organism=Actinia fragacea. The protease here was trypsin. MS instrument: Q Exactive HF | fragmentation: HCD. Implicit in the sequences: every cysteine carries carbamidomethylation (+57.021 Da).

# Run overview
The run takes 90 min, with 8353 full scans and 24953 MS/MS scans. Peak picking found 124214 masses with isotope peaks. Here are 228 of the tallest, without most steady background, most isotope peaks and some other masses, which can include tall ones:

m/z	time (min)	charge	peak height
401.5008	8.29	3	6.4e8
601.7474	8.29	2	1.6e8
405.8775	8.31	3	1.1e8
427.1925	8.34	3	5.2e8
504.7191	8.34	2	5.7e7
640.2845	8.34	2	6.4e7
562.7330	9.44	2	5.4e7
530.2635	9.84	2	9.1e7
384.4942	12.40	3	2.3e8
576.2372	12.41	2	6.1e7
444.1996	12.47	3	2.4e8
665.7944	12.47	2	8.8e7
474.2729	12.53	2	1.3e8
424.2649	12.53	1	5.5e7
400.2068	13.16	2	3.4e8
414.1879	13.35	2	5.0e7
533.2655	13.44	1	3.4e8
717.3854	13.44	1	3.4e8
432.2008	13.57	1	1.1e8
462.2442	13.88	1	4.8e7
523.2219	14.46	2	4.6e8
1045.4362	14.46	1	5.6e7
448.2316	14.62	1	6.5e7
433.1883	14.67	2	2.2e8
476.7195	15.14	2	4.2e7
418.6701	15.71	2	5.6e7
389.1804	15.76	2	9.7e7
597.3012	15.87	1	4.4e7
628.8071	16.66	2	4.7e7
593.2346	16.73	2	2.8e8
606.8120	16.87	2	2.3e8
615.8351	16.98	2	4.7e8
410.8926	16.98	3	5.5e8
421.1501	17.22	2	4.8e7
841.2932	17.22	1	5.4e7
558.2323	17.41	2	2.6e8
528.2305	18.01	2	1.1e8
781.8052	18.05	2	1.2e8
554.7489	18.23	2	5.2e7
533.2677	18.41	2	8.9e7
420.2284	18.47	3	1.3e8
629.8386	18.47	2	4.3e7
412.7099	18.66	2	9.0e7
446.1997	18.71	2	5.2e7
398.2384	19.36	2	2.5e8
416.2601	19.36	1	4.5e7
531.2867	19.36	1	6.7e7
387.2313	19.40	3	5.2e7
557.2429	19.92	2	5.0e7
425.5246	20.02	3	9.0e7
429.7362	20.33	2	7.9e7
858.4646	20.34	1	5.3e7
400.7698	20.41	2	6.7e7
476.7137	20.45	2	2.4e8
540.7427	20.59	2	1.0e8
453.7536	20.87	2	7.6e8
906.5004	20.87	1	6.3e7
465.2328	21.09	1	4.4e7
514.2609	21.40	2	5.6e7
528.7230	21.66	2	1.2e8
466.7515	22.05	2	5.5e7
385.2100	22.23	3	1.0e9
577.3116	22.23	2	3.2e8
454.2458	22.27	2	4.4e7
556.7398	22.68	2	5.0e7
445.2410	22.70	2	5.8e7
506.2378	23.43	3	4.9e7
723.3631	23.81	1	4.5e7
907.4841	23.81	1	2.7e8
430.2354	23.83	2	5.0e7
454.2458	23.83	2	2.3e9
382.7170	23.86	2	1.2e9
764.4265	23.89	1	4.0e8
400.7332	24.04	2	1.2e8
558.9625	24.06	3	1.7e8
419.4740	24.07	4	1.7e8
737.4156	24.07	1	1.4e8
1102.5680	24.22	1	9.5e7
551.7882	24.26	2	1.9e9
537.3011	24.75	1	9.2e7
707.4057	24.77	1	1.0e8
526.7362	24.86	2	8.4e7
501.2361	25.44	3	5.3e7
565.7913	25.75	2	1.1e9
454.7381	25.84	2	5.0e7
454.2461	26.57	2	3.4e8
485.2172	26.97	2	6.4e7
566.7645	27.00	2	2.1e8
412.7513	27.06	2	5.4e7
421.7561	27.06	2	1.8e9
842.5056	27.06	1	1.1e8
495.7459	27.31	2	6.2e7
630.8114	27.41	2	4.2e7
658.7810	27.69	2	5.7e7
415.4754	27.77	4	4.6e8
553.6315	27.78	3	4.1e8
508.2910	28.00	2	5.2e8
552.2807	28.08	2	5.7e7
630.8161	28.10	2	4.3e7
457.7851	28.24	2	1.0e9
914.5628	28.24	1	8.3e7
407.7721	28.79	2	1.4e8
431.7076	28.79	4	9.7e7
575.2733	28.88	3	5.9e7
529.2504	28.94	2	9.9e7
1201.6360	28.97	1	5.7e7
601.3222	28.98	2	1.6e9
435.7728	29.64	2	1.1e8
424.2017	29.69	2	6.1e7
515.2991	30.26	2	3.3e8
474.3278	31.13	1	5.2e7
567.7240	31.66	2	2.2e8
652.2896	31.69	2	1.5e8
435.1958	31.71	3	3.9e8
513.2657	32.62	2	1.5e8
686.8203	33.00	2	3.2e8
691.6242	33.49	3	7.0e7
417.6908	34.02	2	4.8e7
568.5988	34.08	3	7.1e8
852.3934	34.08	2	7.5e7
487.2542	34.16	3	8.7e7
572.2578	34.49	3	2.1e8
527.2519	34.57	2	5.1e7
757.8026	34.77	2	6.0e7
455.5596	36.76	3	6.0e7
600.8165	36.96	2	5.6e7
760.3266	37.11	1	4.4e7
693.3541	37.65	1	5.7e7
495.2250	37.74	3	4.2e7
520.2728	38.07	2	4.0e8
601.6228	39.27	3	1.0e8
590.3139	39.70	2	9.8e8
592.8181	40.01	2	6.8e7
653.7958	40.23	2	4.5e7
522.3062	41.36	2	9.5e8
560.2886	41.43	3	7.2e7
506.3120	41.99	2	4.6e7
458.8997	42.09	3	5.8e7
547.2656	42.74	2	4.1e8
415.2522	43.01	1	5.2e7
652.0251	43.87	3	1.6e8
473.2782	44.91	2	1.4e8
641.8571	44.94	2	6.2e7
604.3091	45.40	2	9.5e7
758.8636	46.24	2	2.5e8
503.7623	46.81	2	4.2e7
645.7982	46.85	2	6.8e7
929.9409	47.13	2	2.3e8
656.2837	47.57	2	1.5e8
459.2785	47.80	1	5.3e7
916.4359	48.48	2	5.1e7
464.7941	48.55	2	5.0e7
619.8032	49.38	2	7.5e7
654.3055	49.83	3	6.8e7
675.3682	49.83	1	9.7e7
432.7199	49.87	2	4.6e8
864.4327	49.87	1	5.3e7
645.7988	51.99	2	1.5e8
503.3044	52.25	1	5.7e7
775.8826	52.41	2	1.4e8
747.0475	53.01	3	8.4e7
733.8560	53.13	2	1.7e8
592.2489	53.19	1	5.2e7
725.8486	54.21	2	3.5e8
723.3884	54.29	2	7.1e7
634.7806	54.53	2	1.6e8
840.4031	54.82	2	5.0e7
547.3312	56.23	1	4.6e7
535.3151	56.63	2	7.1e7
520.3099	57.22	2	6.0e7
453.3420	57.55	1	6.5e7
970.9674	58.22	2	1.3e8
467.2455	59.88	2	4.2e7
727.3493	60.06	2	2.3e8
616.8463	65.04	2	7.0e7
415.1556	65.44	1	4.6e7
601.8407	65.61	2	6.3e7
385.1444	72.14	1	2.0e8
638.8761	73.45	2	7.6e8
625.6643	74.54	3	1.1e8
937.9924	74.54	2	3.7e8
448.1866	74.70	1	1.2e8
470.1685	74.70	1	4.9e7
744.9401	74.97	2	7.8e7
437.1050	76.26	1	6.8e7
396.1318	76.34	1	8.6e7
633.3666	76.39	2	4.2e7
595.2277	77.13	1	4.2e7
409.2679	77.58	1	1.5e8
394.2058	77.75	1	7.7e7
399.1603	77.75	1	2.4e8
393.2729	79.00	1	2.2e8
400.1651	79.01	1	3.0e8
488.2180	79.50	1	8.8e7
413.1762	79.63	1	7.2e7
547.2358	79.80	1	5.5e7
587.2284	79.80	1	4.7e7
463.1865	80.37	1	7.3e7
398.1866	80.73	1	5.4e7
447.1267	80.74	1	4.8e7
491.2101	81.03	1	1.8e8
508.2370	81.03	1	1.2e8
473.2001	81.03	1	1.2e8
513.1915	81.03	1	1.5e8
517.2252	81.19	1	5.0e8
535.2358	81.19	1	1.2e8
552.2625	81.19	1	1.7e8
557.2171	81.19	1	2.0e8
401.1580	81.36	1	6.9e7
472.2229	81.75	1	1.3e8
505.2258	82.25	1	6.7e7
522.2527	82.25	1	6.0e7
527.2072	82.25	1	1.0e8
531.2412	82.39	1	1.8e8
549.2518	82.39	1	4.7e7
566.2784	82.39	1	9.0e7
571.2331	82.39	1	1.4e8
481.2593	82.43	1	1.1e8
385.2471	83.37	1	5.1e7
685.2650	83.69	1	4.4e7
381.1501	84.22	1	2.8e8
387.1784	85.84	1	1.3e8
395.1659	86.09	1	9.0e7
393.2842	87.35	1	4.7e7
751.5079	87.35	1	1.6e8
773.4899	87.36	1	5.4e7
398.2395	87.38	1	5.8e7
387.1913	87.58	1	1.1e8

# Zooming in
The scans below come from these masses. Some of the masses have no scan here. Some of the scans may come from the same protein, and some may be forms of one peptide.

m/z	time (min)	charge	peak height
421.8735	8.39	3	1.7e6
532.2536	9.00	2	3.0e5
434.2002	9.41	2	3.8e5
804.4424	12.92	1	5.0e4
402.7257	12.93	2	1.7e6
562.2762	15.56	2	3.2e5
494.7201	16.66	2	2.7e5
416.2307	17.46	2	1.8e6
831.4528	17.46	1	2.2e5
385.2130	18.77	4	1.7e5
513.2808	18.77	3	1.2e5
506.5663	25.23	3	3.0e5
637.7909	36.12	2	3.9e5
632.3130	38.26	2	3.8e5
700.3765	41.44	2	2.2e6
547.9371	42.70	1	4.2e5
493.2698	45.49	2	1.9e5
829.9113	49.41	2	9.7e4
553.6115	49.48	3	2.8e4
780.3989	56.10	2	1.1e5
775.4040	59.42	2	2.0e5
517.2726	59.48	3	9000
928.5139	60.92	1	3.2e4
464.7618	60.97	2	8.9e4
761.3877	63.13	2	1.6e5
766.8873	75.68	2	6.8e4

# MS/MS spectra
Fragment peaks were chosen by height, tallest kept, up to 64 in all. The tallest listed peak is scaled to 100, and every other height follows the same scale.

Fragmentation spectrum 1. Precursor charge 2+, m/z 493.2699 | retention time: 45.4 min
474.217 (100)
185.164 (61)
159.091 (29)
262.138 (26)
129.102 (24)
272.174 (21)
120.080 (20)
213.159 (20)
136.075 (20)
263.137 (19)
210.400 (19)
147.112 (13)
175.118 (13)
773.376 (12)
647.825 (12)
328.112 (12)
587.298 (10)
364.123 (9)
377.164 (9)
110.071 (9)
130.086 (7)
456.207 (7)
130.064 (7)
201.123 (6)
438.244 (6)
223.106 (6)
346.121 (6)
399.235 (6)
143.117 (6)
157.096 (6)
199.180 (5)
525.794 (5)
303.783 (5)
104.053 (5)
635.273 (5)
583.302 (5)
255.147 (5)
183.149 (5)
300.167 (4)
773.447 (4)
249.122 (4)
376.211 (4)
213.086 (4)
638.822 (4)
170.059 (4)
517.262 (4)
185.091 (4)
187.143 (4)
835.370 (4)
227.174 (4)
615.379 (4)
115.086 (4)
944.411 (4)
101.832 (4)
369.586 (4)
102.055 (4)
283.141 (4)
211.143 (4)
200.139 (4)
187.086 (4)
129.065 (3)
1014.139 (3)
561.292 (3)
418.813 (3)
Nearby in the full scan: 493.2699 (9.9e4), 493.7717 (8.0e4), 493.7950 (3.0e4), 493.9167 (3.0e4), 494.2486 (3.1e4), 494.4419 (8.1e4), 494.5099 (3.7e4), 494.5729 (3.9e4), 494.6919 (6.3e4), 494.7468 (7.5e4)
Best hit: LVWIPDDK - 99%
Ion assignments: 129.102 = y1-H2O | 130.086 = y1-NH3 | 147.112 = y1 | 159.091 = immonium W | 183.149 = int. IP-CO | 185.091 = int. PD-CO | 185.164 = a2 | 211.143 = int. IP | 213.086 = int. PD | 213.159 = b2 | 262.138 = y2 | 272.174 = int. WI-CO | 300.167 = int. WI | 328.112 = int. PDD | 377.164 = y3 | 399.235 = b3 | 456.207 = y4-H2O | 474.217 = y4 | 587.298 = y5 | 773.376 = y6

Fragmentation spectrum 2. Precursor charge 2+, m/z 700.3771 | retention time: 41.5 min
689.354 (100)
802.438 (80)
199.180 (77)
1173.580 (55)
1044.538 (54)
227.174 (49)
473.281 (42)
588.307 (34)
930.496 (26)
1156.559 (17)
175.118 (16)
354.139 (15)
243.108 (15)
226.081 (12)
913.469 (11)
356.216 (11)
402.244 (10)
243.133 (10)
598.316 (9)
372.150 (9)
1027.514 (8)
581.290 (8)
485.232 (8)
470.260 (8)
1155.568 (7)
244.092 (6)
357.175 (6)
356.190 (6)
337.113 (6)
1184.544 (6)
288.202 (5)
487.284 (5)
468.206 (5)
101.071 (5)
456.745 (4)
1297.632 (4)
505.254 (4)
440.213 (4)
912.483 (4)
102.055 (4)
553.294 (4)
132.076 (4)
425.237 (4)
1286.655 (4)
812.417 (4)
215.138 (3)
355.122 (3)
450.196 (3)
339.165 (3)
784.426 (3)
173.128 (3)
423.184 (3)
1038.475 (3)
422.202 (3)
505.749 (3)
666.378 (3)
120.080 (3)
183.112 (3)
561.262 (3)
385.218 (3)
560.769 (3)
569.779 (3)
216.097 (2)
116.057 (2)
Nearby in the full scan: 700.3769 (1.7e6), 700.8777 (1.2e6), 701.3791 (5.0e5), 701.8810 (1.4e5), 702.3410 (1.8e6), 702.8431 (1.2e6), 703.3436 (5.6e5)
Best hit: LLENQLTDANIR - 99%
Ion assignments: 101.071 = immonium Q | 102.055 = immonium E | 175.118 = y1 | 199.180 = a2 | 215.138 = int. LT | 216.097 = int. EN-CO | 226.081 = int. EN-H2O | 227.174 = b2 | 243.108 = int. NQ | 243.133 = int. LE | 244.092 = int. EN | 288.202 = y2 | 339.165 = int. LEN-H2O | 354.139 = int. ENQ-H2O | 356.190 = int. NQL | 356.216 = b3 | 357.175 = int. LEN | 372.150 = int. ENQ | 385.218 = y3-NH3 | 402.244 = y3 | 456.745 = y8-H2O²⁺ | 470.260 = b4 | 473.281 = y4 | 485.232 = int. LENQ | 581.290 = b5-NH3 | 588.307 = y5 | 598.316 = b5 | 689.354 = y6 | 784.426 = y7-H2O | 802.438 = y7 | 912.483 = y8-H2O | 913.469 = y8-NH3 | 930.496 = y8 | 1027.514 = y9-NH3 | 1044.538 = y9 | 1155.568 = y10-H2O | 1156.559 = y10-NH3 | 1173.580 = y10 | 1286.655 = y11

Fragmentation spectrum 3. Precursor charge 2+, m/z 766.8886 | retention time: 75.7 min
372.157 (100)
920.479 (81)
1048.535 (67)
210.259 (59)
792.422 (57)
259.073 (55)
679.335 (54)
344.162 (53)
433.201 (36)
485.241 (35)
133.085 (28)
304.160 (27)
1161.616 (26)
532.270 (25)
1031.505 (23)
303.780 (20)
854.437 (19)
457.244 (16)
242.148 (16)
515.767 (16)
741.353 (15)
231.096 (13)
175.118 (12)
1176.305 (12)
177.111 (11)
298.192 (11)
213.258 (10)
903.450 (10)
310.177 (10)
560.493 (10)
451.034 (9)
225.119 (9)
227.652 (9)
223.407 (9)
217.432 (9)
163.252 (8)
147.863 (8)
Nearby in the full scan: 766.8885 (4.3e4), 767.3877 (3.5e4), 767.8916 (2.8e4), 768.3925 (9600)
Best hit: (pyro)-QM(ox)ILQQLFVEER - 99%
Ion assignments: 175.118 = y1 | 242.148 = int. LQ | 259.073 = b2 | 304.160 = y2 | 344.162 = a3 | 372.157 = b3 | 433.201 = y3 | 457.244 = a4 | 485.241 = b4 | 515.767 = y8-H2O²⁺ | 532.270 = y4 | 679.335 = y5 | 741.353 = b6 | 792.422 = y6 | 854.437 = b7 | 903.450 = y7-NH3 | 920.479 = y7 | 1031.505 = y8-NH3 | 1048.535 = y8 | 1161.616 = y9

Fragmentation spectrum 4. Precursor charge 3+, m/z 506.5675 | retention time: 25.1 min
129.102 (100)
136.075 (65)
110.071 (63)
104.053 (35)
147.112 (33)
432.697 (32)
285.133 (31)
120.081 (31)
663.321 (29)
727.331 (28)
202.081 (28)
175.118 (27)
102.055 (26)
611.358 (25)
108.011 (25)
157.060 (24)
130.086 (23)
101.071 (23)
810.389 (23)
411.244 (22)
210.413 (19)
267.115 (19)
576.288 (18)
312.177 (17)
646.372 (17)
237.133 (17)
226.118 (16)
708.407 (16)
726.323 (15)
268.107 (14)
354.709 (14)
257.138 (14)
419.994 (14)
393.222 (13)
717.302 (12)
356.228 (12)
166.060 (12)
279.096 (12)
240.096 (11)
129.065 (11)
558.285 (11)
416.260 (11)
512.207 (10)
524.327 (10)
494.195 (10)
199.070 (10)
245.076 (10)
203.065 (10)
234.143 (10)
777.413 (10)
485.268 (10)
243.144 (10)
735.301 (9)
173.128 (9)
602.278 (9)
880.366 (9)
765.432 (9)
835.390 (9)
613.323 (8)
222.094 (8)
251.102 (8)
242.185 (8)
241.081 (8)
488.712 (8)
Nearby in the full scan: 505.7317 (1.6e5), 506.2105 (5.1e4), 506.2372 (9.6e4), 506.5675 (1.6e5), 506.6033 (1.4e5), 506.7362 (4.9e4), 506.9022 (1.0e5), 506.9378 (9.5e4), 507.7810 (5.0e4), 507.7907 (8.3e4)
Best hit: none found

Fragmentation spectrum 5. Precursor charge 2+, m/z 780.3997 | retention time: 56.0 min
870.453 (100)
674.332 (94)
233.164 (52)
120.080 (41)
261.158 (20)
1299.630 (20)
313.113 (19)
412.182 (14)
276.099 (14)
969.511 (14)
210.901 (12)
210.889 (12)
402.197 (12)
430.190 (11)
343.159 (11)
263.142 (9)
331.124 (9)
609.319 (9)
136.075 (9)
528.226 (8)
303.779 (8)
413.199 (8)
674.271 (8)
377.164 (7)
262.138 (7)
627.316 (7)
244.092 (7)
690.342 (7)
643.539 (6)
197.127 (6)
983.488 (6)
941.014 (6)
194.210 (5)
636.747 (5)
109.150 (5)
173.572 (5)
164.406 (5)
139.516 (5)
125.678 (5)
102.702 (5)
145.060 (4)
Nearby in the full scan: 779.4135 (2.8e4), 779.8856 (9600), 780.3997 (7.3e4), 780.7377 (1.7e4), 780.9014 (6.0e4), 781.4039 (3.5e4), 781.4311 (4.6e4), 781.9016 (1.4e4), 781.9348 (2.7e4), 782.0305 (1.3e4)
Best hit: FLSN(deam)GAVPVPSIDDK - 70%
Ion assignments: 120.080 = immonium F | 197.127 = int. VP | 233.164 = a2 | 244.092 = int. N(deam)GA | 261.158 = b2 | 262.138 = y2 | 331.124 = int. SN(deam)GA | 343.159 = int. N(deam)GAV | 377.164 = y3 | 413.199 = int. PSID | 528.226 = int. PSIDD | 609.319 = int. PVPSID | 674.332 = y6 | 690.342 = b7 | 870.453 = y8 | 969.511 = y9 | 1299.630 = y13

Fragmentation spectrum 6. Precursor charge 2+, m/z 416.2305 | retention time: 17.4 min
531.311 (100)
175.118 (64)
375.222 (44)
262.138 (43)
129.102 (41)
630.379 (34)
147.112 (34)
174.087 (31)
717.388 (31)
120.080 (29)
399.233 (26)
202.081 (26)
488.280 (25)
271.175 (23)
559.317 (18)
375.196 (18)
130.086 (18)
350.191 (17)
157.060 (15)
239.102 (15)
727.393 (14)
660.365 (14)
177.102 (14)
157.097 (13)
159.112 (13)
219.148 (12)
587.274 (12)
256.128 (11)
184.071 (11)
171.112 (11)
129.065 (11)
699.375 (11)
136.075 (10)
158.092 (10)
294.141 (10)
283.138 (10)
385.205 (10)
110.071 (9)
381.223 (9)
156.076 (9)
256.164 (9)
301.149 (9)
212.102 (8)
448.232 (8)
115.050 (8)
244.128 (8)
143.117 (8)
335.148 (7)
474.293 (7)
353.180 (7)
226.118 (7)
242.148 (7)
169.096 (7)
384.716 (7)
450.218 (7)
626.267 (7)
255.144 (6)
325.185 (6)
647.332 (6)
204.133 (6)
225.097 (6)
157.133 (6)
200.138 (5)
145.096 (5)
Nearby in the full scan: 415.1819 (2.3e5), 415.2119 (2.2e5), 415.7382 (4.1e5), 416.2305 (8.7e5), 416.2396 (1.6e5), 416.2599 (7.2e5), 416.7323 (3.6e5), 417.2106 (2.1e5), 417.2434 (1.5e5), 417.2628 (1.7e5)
Best hit: NSVGVLDK - 99%
Ion assignments: 129.102 = y1-H2O | 130.086 = y1-NH3 | 147.112 = y1 | 174.087 = a2 | 184.071 = b2-H2O | 202.081 = b2 | 244.128 = y2-H2O | 256.164 = int. VGV | 262.138 = y2 | 283.138 = b3-H2O | 301.149 = b3 | 375.222 = y3 | 385.205 = int. GVLD | 474.293 = y4 | 531.311 = y5 | 630.379 = y6

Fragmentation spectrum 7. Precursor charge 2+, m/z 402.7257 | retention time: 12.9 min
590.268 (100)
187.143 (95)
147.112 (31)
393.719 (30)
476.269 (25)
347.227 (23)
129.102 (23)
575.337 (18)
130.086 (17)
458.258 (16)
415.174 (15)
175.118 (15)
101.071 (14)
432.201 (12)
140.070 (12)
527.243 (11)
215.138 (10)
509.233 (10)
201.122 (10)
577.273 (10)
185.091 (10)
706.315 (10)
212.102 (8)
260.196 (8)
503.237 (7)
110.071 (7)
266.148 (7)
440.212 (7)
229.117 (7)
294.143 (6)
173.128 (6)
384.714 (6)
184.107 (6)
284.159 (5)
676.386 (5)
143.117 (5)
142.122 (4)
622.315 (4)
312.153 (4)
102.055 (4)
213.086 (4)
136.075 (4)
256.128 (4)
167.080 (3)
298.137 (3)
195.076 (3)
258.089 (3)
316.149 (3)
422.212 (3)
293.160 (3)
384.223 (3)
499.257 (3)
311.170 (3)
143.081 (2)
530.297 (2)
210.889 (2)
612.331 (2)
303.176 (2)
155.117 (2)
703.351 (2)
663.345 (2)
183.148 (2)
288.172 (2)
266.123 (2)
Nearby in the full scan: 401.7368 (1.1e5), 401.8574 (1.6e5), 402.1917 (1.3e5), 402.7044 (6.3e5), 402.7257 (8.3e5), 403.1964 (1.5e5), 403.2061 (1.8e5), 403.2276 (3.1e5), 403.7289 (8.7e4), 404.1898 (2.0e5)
Best hit: QTVESLK - 98%
Ion assignments: 101.071 = a1 | 102.055 = immonium E | 129.102 = y1-H2O | 130.086 = y1-NH3 | 147.112 = y1 | 212.102 = b2-H2O | 213.086 = b2-NH3 | 260.196 = y2 | 288.172 = y5²⁺ | 298.137 = int. VES-H2O | 311.170 = b3-H2O | 312.153 = b3-NH3 | 316.149 = int. VES | 347.227 = y3 | 393.719 = parent-H2O²⁺ | 440.212 = b4-H2O | 458.258 = y4-H2O | 476.269 = y4 | 527.243 = b5-H2O | 575.337 = y5 | 676.386 = y6

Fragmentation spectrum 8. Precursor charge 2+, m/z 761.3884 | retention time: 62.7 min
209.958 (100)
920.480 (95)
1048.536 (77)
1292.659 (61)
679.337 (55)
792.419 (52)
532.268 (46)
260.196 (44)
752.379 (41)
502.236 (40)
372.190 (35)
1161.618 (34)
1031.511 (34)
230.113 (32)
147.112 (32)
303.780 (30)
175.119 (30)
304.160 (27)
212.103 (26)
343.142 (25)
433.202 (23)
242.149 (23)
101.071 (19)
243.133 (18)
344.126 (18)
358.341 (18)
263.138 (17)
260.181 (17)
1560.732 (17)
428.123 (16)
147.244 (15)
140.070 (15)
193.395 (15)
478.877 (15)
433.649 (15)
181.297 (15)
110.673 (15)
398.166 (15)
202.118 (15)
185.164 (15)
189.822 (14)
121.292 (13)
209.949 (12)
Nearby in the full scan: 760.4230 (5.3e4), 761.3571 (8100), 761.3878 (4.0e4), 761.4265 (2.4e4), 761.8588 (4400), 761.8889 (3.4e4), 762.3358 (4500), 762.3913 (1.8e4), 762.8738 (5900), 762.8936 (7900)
Best hit: QTMLQQLFVEER - 99%
Ion assignments: 101.071 = a1 | 175.119 = y1 | 202.118 = a2 | 212.103 = b2-H2O | 230.113 = b2 | 242.149 = int. LQ | 304.160 = y2 | 343.142 = b3-H2O | 344.126 = b3-NH3 | 433.202 = y3 | 532.268 = y4 | 679.337 = y5 | 752.379 = parent-H2O²⁺ | 792.419 = y6 | 920.480 = y7 | 1031.511 = y8-NH3 | 1048.536 = y8 | 1161.618 = y9 | 1292.659 = y10

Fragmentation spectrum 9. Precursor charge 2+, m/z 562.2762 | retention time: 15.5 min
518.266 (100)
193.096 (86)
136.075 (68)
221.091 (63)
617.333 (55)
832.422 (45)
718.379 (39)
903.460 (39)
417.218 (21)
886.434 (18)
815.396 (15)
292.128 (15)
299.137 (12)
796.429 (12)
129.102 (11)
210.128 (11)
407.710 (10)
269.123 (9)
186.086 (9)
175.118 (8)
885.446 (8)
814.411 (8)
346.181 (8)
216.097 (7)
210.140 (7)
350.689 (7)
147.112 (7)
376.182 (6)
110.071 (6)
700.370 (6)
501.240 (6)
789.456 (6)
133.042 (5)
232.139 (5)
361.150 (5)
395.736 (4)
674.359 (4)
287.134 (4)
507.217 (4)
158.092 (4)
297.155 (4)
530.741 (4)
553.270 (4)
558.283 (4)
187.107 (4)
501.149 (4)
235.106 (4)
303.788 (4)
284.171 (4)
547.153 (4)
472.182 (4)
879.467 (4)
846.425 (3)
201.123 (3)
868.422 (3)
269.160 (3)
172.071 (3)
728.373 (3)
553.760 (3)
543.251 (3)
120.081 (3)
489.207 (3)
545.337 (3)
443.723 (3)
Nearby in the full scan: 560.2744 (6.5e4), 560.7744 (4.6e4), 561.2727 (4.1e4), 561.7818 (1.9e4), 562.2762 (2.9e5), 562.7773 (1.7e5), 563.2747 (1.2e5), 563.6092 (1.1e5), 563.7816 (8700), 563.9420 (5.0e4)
Best hit: GYANTVTANGR - 99%
Ion assignments: 136.075 = immonium Y | 158.092 = y1-NH3 | 172.071 = int. NG | 175.118 = y1 | 186.086 = int. AN | 193.096 = a2 | 201.123 = int. TV | 216.097 = int. NT | 221.091 = b2 | 232.139 = y2 | 235.106 = int. YA | 269.123 = int. ANT-H2O | 287.134 = int. ANT | 292.128 = b3 | 346.181 = y3 | 350.689 = y7-H2O²⁺ | 407.710 = y8-H2O²⁺ | 417.218 = y4 | 443.723 = y9-NH3²⁺ | 489.207 = b5-H2O | 501.240 = y5-NH3 | 507.217 = b5 | 518.266 = y5 | 553.270 = parent-H2O²⁺ | 553.760 = parent-NH3²⁺ | 617.333 = y6 | 700.370 = y7-H2O | 718.379 = y7 | 814.411 = y8-H2O | 815.396 = y8-NH3 | 832.422 = y8 | 885.446 = y9-H2O | 886.434 = y9-NH3 | 903.460 = y9

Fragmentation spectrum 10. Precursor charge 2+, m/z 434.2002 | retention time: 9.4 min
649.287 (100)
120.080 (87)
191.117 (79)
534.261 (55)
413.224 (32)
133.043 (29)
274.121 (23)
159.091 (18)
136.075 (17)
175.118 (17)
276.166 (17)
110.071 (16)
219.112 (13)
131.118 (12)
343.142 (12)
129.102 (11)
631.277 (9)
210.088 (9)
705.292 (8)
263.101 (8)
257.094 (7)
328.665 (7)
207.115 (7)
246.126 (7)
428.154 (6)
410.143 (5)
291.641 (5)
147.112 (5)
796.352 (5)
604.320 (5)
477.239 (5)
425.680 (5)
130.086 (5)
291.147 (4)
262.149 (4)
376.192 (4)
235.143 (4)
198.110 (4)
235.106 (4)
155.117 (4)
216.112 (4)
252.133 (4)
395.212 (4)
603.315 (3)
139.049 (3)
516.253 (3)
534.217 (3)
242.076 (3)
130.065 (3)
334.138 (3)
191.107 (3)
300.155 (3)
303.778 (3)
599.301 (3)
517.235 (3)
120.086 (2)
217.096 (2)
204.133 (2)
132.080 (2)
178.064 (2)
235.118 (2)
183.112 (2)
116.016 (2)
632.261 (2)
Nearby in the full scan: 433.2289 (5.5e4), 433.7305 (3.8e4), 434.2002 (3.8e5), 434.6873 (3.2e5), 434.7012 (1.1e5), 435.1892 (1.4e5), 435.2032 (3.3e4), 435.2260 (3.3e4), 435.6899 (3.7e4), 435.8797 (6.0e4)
Best hit: AFN(deam)GTNSR - 99%
Ion assignments: 120.080 = immonium F | 175.118 = y1 | 191.117 = a2 | 219.112 = b2 | 235.106 = int. FN(deam)-CO | 262.149 = y2 | 263.101 = int. FN(deam) | 334.138 = b3 | 376.192 = y3 | 477.239 = y4 | 516.253 = y5-H2O | 517.235 = y5-NH3 | 534.261 = y5 | 631.277 = y6-H2O | 632.261 = y6-NH3 | 649.287 = y6 | 796.352 = y7

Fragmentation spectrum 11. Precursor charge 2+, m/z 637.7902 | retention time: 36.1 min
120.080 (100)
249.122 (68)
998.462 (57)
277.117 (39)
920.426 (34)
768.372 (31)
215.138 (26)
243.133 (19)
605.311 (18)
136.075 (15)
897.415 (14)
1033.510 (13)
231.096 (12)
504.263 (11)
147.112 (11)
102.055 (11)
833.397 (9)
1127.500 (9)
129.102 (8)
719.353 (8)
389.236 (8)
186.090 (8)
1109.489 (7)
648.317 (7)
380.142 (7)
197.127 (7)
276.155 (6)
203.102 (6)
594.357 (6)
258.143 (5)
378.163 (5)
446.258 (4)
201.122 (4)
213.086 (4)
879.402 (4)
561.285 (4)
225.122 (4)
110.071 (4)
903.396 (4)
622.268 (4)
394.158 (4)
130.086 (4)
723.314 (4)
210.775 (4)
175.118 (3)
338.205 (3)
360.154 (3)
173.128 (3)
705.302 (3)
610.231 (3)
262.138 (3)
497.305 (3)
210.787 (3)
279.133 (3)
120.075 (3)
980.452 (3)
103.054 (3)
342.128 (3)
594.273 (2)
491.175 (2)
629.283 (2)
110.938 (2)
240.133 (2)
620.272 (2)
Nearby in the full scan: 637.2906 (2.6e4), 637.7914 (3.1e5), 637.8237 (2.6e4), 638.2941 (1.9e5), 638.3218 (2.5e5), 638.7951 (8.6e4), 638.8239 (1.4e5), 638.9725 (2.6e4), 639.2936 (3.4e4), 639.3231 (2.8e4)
Best hit: FETEYTDLEK - 99%
Ion assignments: 102.055 = immonium E | 120.080 = immonium F | 129.102 = y1-H2O | 130.086 = y1-NH3 | 136.075 = immonium Y | 147.112 = y1 | 203.102 = int. ET-CO | 213.086 = int. ET-H2O | 215.138 = int. LE-CO | 225.122 = int. LE-H2O | 231.096 = int. ET | 243.133 = int. LE | 249.122 = a2 | 258.143 = y2-H2O | 276.155 = y2 | 277.117 = b2 | 360.154 = b3-H2O | 378.163 = b3 | 380.142 = int. YTD | 389.236 = y3 | 394.158 = int. TEY | 504.263 = y4 | 605.311 = y5 | 768.372 = y6 | 879.402 = y7-H2O | 897.415 = y7 | 980.452 = y8-H2O | 998.462 = y8 | 1109.489 = y9-H2O | 1127.500 = y9

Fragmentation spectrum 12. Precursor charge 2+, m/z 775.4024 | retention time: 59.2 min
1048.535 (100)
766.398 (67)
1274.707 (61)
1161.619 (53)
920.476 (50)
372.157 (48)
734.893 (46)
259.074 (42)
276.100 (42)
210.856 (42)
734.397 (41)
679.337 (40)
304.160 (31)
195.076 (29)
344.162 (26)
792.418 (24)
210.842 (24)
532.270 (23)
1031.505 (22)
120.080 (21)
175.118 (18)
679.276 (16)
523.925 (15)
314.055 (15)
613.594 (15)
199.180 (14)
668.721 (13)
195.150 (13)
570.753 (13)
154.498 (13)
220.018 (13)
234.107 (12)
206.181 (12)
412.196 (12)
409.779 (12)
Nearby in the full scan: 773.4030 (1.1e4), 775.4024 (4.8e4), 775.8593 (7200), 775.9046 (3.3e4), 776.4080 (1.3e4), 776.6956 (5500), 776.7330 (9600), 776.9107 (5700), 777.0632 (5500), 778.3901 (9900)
Compared with scan 3, this peptide measures about 17.03 Da heavier. Recurring here: that scan's y1, y2, y4, y5, y6, y7, y8 and y9. Moved by the same mass: that scan's b2 to 276.100.
Best hit: QM(ox)ILQQLFVEER - 99%
Ion assignments: 120.080 = immonium F | 175.118 = y1 | 259.074 = b2-NH3 | 276.100 = b2 | 304.160 = y2 | 372.157 = b3-NH3 | 532.270 = y4 | 679.337 = y5 | 766.398 = parent-H2O²⁺ | 792.418 = y6 | 920.476 = y7 | 1031.505 = y8-NH3 | 1048.535 = y8 | 1161.619 = y9 | 1274.707 = y10

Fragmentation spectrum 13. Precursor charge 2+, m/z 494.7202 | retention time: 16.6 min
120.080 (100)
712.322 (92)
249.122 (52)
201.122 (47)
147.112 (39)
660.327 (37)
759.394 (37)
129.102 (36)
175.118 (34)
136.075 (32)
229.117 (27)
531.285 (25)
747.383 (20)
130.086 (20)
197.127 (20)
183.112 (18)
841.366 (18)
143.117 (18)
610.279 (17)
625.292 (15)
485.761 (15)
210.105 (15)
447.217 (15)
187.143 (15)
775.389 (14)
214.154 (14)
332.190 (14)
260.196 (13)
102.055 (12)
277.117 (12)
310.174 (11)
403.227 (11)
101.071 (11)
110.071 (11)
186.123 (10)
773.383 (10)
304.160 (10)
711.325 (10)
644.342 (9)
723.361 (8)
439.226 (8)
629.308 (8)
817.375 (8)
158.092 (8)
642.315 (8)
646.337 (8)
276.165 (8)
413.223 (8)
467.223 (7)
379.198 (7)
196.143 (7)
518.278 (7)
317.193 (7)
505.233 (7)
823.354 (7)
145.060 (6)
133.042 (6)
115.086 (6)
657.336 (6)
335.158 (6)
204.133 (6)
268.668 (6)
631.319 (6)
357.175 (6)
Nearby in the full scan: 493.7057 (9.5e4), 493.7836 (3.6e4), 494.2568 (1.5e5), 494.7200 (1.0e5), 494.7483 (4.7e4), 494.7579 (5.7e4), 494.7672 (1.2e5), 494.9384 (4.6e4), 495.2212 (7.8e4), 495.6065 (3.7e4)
Best hit: FESGEYTR - 99%
Ion assignments: 102.055 = immonium E | 120.080 = immonium F | 136.075 = immonium Y | 158.092 = y1-NH3 | 175.118 = y1 | 249.122 = a2 | 276.165 = y2 | 277.117 = b2 | 439.226 = y3 | 625.292 = y5 | 712.322 = y6 | 823.354 = y7-H2O | 841.366 = y7

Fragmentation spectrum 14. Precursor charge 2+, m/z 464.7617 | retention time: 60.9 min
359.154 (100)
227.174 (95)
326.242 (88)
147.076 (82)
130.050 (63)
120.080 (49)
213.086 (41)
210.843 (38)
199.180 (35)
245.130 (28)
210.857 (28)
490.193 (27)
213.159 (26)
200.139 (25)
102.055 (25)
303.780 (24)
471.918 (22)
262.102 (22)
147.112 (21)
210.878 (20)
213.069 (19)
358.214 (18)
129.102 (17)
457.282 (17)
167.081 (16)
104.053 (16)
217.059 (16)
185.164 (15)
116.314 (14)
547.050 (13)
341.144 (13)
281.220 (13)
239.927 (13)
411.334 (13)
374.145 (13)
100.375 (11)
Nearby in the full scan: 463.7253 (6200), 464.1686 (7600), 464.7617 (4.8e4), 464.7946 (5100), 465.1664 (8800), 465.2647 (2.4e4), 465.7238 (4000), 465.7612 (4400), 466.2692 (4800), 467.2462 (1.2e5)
Best hit: ILVIMPDQ - 99%
Ion assignments: 104.053 = immonium M | 130.050 = y1-NH3 | 147.076 = y1 | 185.164 = int. LV-CO | 199.180 = a2 | 213.086 = int. PD | 213.159 = int. LV | 227.174 = b2 | 245.130 = int. IM | 262.102 = y2 | 326.242 = b3 | 341.144 = y3-H2O | 359.154 = y3 | 457.282 = int. LVIM | 490.193 = y4

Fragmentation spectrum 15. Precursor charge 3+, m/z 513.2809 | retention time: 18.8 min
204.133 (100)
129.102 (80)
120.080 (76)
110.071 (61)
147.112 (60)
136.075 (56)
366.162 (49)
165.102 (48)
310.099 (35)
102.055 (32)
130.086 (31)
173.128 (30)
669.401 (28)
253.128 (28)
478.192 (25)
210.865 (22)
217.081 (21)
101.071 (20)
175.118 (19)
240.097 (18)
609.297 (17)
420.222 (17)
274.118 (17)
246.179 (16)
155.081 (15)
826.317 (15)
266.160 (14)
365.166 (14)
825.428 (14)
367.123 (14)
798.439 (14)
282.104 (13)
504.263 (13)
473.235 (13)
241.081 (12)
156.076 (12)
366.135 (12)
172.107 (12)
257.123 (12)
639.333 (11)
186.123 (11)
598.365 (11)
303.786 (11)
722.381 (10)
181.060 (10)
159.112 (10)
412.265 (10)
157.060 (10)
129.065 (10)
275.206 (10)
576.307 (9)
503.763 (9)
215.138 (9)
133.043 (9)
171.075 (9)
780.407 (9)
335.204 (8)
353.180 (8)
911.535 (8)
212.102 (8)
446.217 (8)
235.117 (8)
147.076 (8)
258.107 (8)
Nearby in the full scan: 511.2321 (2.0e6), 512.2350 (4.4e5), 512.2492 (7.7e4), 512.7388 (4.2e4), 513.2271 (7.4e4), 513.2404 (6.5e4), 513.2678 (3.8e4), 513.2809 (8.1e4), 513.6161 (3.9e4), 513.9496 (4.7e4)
Best hit: QQIQELEASVHKK - 99%
Ion assignments: 101.071 = a1 | 102.055 = immonium E | 110.071 = immonium H | 129.102 = y1-H2O | 130.086 = y1-NH3 | 147.112 = y1 | 240.097 = b2-NH3 | 257.123 = b2 | 275.206 = y2 | 335.204 = y6²⁺ | 353.180 = b3-NH3 | 412.265 = y3 | 576.307 = y10-NH3²⁺ | 598.365 = y5 | 609.297 = b5-H2O | 669.401 = y6 | 722.381 = b6-H2O | 798.439 = y7 | 911.535 = y8

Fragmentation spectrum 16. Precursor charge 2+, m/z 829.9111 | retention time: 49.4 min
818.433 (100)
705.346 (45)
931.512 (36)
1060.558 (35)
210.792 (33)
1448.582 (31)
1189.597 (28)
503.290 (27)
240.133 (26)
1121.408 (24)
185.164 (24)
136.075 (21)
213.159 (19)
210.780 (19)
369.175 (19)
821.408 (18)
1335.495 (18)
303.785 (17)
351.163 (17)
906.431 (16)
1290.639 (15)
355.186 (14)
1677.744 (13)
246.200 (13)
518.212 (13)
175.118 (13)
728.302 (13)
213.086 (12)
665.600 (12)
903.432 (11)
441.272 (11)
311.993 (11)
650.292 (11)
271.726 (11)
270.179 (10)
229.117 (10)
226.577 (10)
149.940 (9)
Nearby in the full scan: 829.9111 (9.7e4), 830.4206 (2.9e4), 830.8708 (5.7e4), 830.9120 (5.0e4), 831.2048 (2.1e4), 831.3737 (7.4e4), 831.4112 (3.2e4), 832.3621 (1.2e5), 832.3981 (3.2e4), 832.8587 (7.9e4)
Best hit: (pyro)-QKETEEILSDSGLAR - 99%
Ion assignments: 175.118 = y1 | 240.133 = b2 | 351.163 = b3-H2O | 369.175 = b3 | 503.290 = y5 | 705.346 = y7 | 728.302 = b6 | 818.433 = y8 | 821.408 = parent-NH3²⁺ | 931.512 = y9 | 1060.558 = y10 | 1189.597 = y11 | 1290.639 = y12

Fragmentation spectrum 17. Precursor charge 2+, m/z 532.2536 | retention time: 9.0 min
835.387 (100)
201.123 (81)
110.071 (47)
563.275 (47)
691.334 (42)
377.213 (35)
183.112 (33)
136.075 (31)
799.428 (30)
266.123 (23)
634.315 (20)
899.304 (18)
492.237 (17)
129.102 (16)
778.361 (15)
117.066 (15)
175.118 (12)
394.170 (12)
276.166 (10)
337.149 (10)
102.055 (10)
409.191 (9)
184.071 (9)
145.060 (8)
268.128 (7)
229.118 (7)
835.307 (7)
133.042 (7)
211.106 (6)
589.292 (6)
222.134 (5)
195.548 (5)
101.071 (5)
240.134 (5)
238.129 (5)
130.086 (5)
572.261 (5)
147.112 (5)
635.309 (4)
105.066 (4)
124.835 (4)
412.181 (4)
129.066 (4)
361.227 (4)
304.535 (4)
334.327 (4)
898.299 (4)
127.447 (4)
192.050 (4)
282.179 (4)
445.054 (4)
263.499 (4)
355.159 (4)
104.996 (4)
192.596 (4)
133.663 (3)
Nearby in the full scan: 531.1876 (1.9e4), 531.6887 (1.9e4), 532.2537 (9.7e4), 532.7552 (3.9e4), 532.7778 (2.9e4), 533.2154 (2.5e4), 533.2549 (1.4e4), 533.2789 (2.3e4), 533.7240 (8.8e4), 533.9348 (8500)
Best hit: EVGSGAADTTR - 99%
Ion assignments: 101.071 = int. GA-CO | 102.055 = a1 | 117.066 = int. GS-CO | 129.066 = int. GA | 145.060 = int. GS | 175.118 = y1 | 201.123 = a2 | 211.106 = b2-H2O | 229.118 = b2 | 268.128 = b3-H2O | 276.166 = y2 | 355.159 = b4-H2O | 377.213 = y3 | 409.191 = y9-H2O²⁺ | 412.181 = b5-H2O | 492.237 = y4 | 563.275 = y5 | 572.261 = b7 | 634.315 = y6 | 691.334 = y7 | 778.361 = y8 | 835.387 = y9

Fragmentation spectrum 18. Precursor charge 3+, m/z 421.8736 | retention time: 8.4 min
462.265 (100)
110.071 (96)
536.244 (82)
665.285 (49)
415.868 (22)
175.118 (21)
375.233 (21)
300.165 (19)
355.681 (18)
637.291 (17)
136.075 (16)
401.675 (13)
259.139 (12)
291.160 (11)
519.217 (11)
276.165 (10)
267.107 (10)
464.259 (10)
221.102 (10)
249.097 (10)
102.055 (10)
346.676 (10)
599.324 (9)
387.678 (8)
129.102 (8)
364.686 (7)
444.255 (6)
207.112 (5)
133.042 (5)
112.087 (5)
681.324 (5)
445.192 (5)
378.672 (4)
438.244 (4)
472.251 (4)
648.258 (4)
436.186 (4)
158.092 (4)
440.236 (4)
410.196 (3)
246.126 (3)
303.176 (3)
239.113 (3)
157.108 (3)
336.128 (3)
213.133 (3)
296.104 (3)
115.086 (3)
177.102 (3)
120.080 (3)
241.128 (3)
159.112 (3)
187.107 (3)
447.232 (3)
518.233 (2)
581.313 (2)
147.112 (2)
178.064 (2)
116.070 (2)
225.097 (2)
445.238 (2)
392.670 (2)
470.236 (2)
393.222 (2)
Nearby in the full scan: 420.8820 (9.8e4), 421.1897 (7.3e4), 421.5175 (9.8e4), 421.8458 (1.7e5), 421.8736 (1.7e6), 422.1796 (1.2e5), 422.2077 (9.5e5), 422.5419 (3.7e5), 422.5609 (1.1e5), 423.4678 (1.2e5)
Best hit: RTYDEHSVTR - 99%
Ion assignments: 102.055 = immonium E | 110.071 = immonium H | 112.087 = immonium R-NH3 | 136.075 = immonium Y | 157.108 = y1-H2O | 158.092 = y1-NH3 | 159.112 = int. SV-CO | 175.118 = y1 | 187.107 = int. SV | 225.097 = int. HS | 239.113 = int. EH-CO | 241.128 = b2-NH3 | 249.097 = int. EH-H2O | 259.139 = y2-NH3 | 267.107 = int. EH | 276.165 = y2 | 291.160 = y5-H2O²⁺ | 300.165 = y5²⁺ | 355.681 = y6-H2O²⁺ | 364.686 = y6²⁺ | 375.233 = y3 | 392.670 = b6-H2O²⁺ | 393.222 = a3 | 401.675 = b6²⁺ | 415.868 = parent-H2O³⁺ | 436.186 = b7-H2O²⁺ | 444.255 = y4-H2O | 445.192 = b7²⁺ | 445.238 = y4-NH3 | 462.265 = y4 | 518.233 = b4-H2O | 519.217 = b4-NH3 | 536.244 = b4 | 581.313 = y5-H2O | 599.324 = y5 | 637.291 = a5 | 648.258 = b5-NH3 | 665.285 = b5

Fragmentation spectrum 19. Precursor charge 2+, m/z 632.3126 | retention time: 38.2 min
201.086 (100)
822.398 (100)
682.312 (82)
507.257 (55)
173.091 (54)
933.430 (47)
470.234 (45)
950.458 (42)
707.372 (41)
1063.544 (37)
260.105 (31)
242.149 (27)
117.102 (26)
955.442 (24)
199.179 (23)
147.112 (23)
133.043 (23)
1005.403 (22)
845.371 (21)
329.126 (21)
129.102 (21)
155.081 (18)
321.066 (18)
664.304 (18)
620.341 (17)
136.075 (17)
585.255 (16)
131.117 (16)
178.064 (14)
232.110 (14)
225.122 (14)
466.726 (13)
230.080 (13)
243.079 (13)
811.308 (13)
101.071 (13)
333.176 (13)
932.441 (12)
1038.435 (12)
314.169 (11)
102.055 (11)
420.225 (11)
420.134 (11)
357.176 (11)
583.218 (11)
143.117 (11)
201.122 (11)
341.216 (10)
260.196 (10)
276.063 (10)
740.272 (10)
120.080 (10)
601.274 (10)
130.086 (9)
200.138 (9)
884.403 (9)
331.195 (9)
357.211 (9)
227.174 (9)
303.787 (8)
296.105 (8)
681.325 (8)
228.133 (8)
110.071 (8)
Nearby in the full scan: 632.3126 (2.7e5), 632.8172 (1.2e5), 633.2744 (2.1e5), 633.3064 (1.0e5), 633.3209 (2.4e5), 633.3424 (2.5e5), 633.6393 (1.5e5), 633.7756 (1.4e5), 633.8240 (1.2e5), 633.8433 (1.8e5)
Best hit: AELQDSISCLK - 99%
Ion assignments: 101.071 = immonium Q | 102.055 = immonium E | 129.102 = y1-H2O | 130.086 = y1-NH3 | 133.043 = immonium C(cam) | 147.112 = y1 | 173.091 = a2 | 201.086 = b2 | 201.122 = int. SI | 242.149 = int. LQ | 260.196 = y2 | 314.169 = b3 | 357.176 = int. LQD | 420.225 = y3 | 466.726 = y8-H2O²⁺ | 507.257 = y4 | 620.341 = y5 | 707.372 = y6 | 822.398 = y7 | 932.441 = y8-H2O | 933.430 = y8-NH3 | 950.458 = y8 | 1063.544 = y9

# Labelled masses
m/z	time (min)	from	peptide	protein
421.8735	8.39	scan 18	RTYDEHSVTR	Uncharacterized protein LOC116306312 (A0A6P8J3P4)
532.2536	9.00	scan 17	EVGSGAADTTR	a variant or close relative of Uncharacterized protein LOC116306312 (A0A6P8J3P4)
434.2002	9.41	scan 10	AFN(deam)GTNSR	Uncharacterized protein LOC116306312 (A0A6P8J3P4)
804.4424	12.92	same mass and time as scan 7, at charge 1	QTVESLK	Uncharacterized protein LOC116306312 (A0A6P8J3P4)
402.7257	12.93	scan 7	QTVESLK	Uncharacterized protein LOC116306312 (A0A6P8J3P4)
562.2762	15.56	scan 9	GYANTVTANGR	Uncharacterized protein LOC116306312 (A0A6P8J3P4)
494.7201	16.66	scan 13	FESGEYTR	Uncharacterized protein LOC116287130 isoform X1 (A0A6P8HAV6)
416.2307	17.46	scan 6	NSVGVLDK	Uncharacterized protein LOC116306312 (A0A6P8J3P4)
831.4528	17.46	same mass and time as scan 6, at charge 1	NSVGVLDK	Uncharacterized protein LOC116306312 (A0A6P8J3P4)
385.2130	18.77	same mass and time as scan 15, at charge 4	QQIQELEASVHKK	Myosin-10-like (A0A6P8J216)
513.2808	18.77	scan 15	QQIQELEASVHKK	Myosin-10-like (A0A6P8J216)
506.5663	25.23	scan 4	unknown	-
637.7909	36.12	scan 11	FETEYTDLEK	Myosin-10-like (A0A6P8J216)
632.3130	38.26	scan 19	AELQDSISCLK	Myosin-10-like (A0A6P8J216)
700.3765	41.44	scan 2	LLENQLTDANIR	Myosin-10-like (A0A6P8J216)
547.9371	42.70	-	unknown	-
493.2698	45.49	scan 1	LVWIPDDK	Myosin-10-like (A0A6P8J216)
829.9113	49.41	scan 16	(pyro)-QKETEEILSDSGLAR	Uncharacterized protein LOC116287130 isoform X1 (A0A6P8HAV6)
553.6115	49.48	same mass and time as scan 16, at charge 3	(pyro)-QKETEEILSDSGLAR	Uncharacterized protein LOC116287130 isoform X1 (A0A6P8HAV6)
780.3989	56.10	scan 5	FLSN(deam)GAVPVPSIDDK (uncertain)	Myosin-10-like (A0A6P8J216), if the peptide is right
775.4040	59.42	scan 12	QM(ox)ILQQLFVEER	Uncharacterized protein LOC116306312 (A0A6P8J3P4)
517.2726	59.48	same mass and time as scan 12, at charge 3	QM(ox)ILQQLFVEER	Uncharacterized protein LOC116306312 (A0A6P8J3P4)
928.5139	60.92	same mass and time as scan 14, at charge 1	ILVIMPDQ	Uncharacterized protein LOC116306312 (A0A6P8J3P4)
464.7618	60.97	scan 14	ILVIMPDQ	Uncharacterized protein LOC116306312 (A0A6P8J3P4)
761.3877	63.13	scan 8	QTMLQQLFVEER	a variant or close relative of Uncharacterized protein LOC116306312 (A0A6P8J3P4)
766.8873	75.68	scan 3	(pyro)-QM(ox)ILQQLFVEER	Uncharacterized protein LOC116306312 (A0A6P8J3P4)

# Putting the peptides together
- Scans 1, 2, 11, 15 and 19: 5 peptides of Myosin-10-like (LOC116307794, A0A6P8J216, Actinia tenebrosa). These scans cover residues 29-36, 321-331, 859-868, 1064-1076 and 1244-1255 of its 1961 residues. Scan 5 may belong here too.
- Scans 3, 6, 7, 8, 9, 10, 12, 14, 17 and 18: 9 peptides of Uncharacterized protein LOC116306312 (LOC116306312, A0A6P8J3P4, Actinia tenebrosa) or of its close relatives.
- Scans 13 and 16: 2 peptides of Uncharacterized protein LOC116287130 isoform X1 (LOC116287130, A0A6P8HAV6, Actinia tenebrosa). These scans cover residues 292-299 and 334-348 of its 892 residues.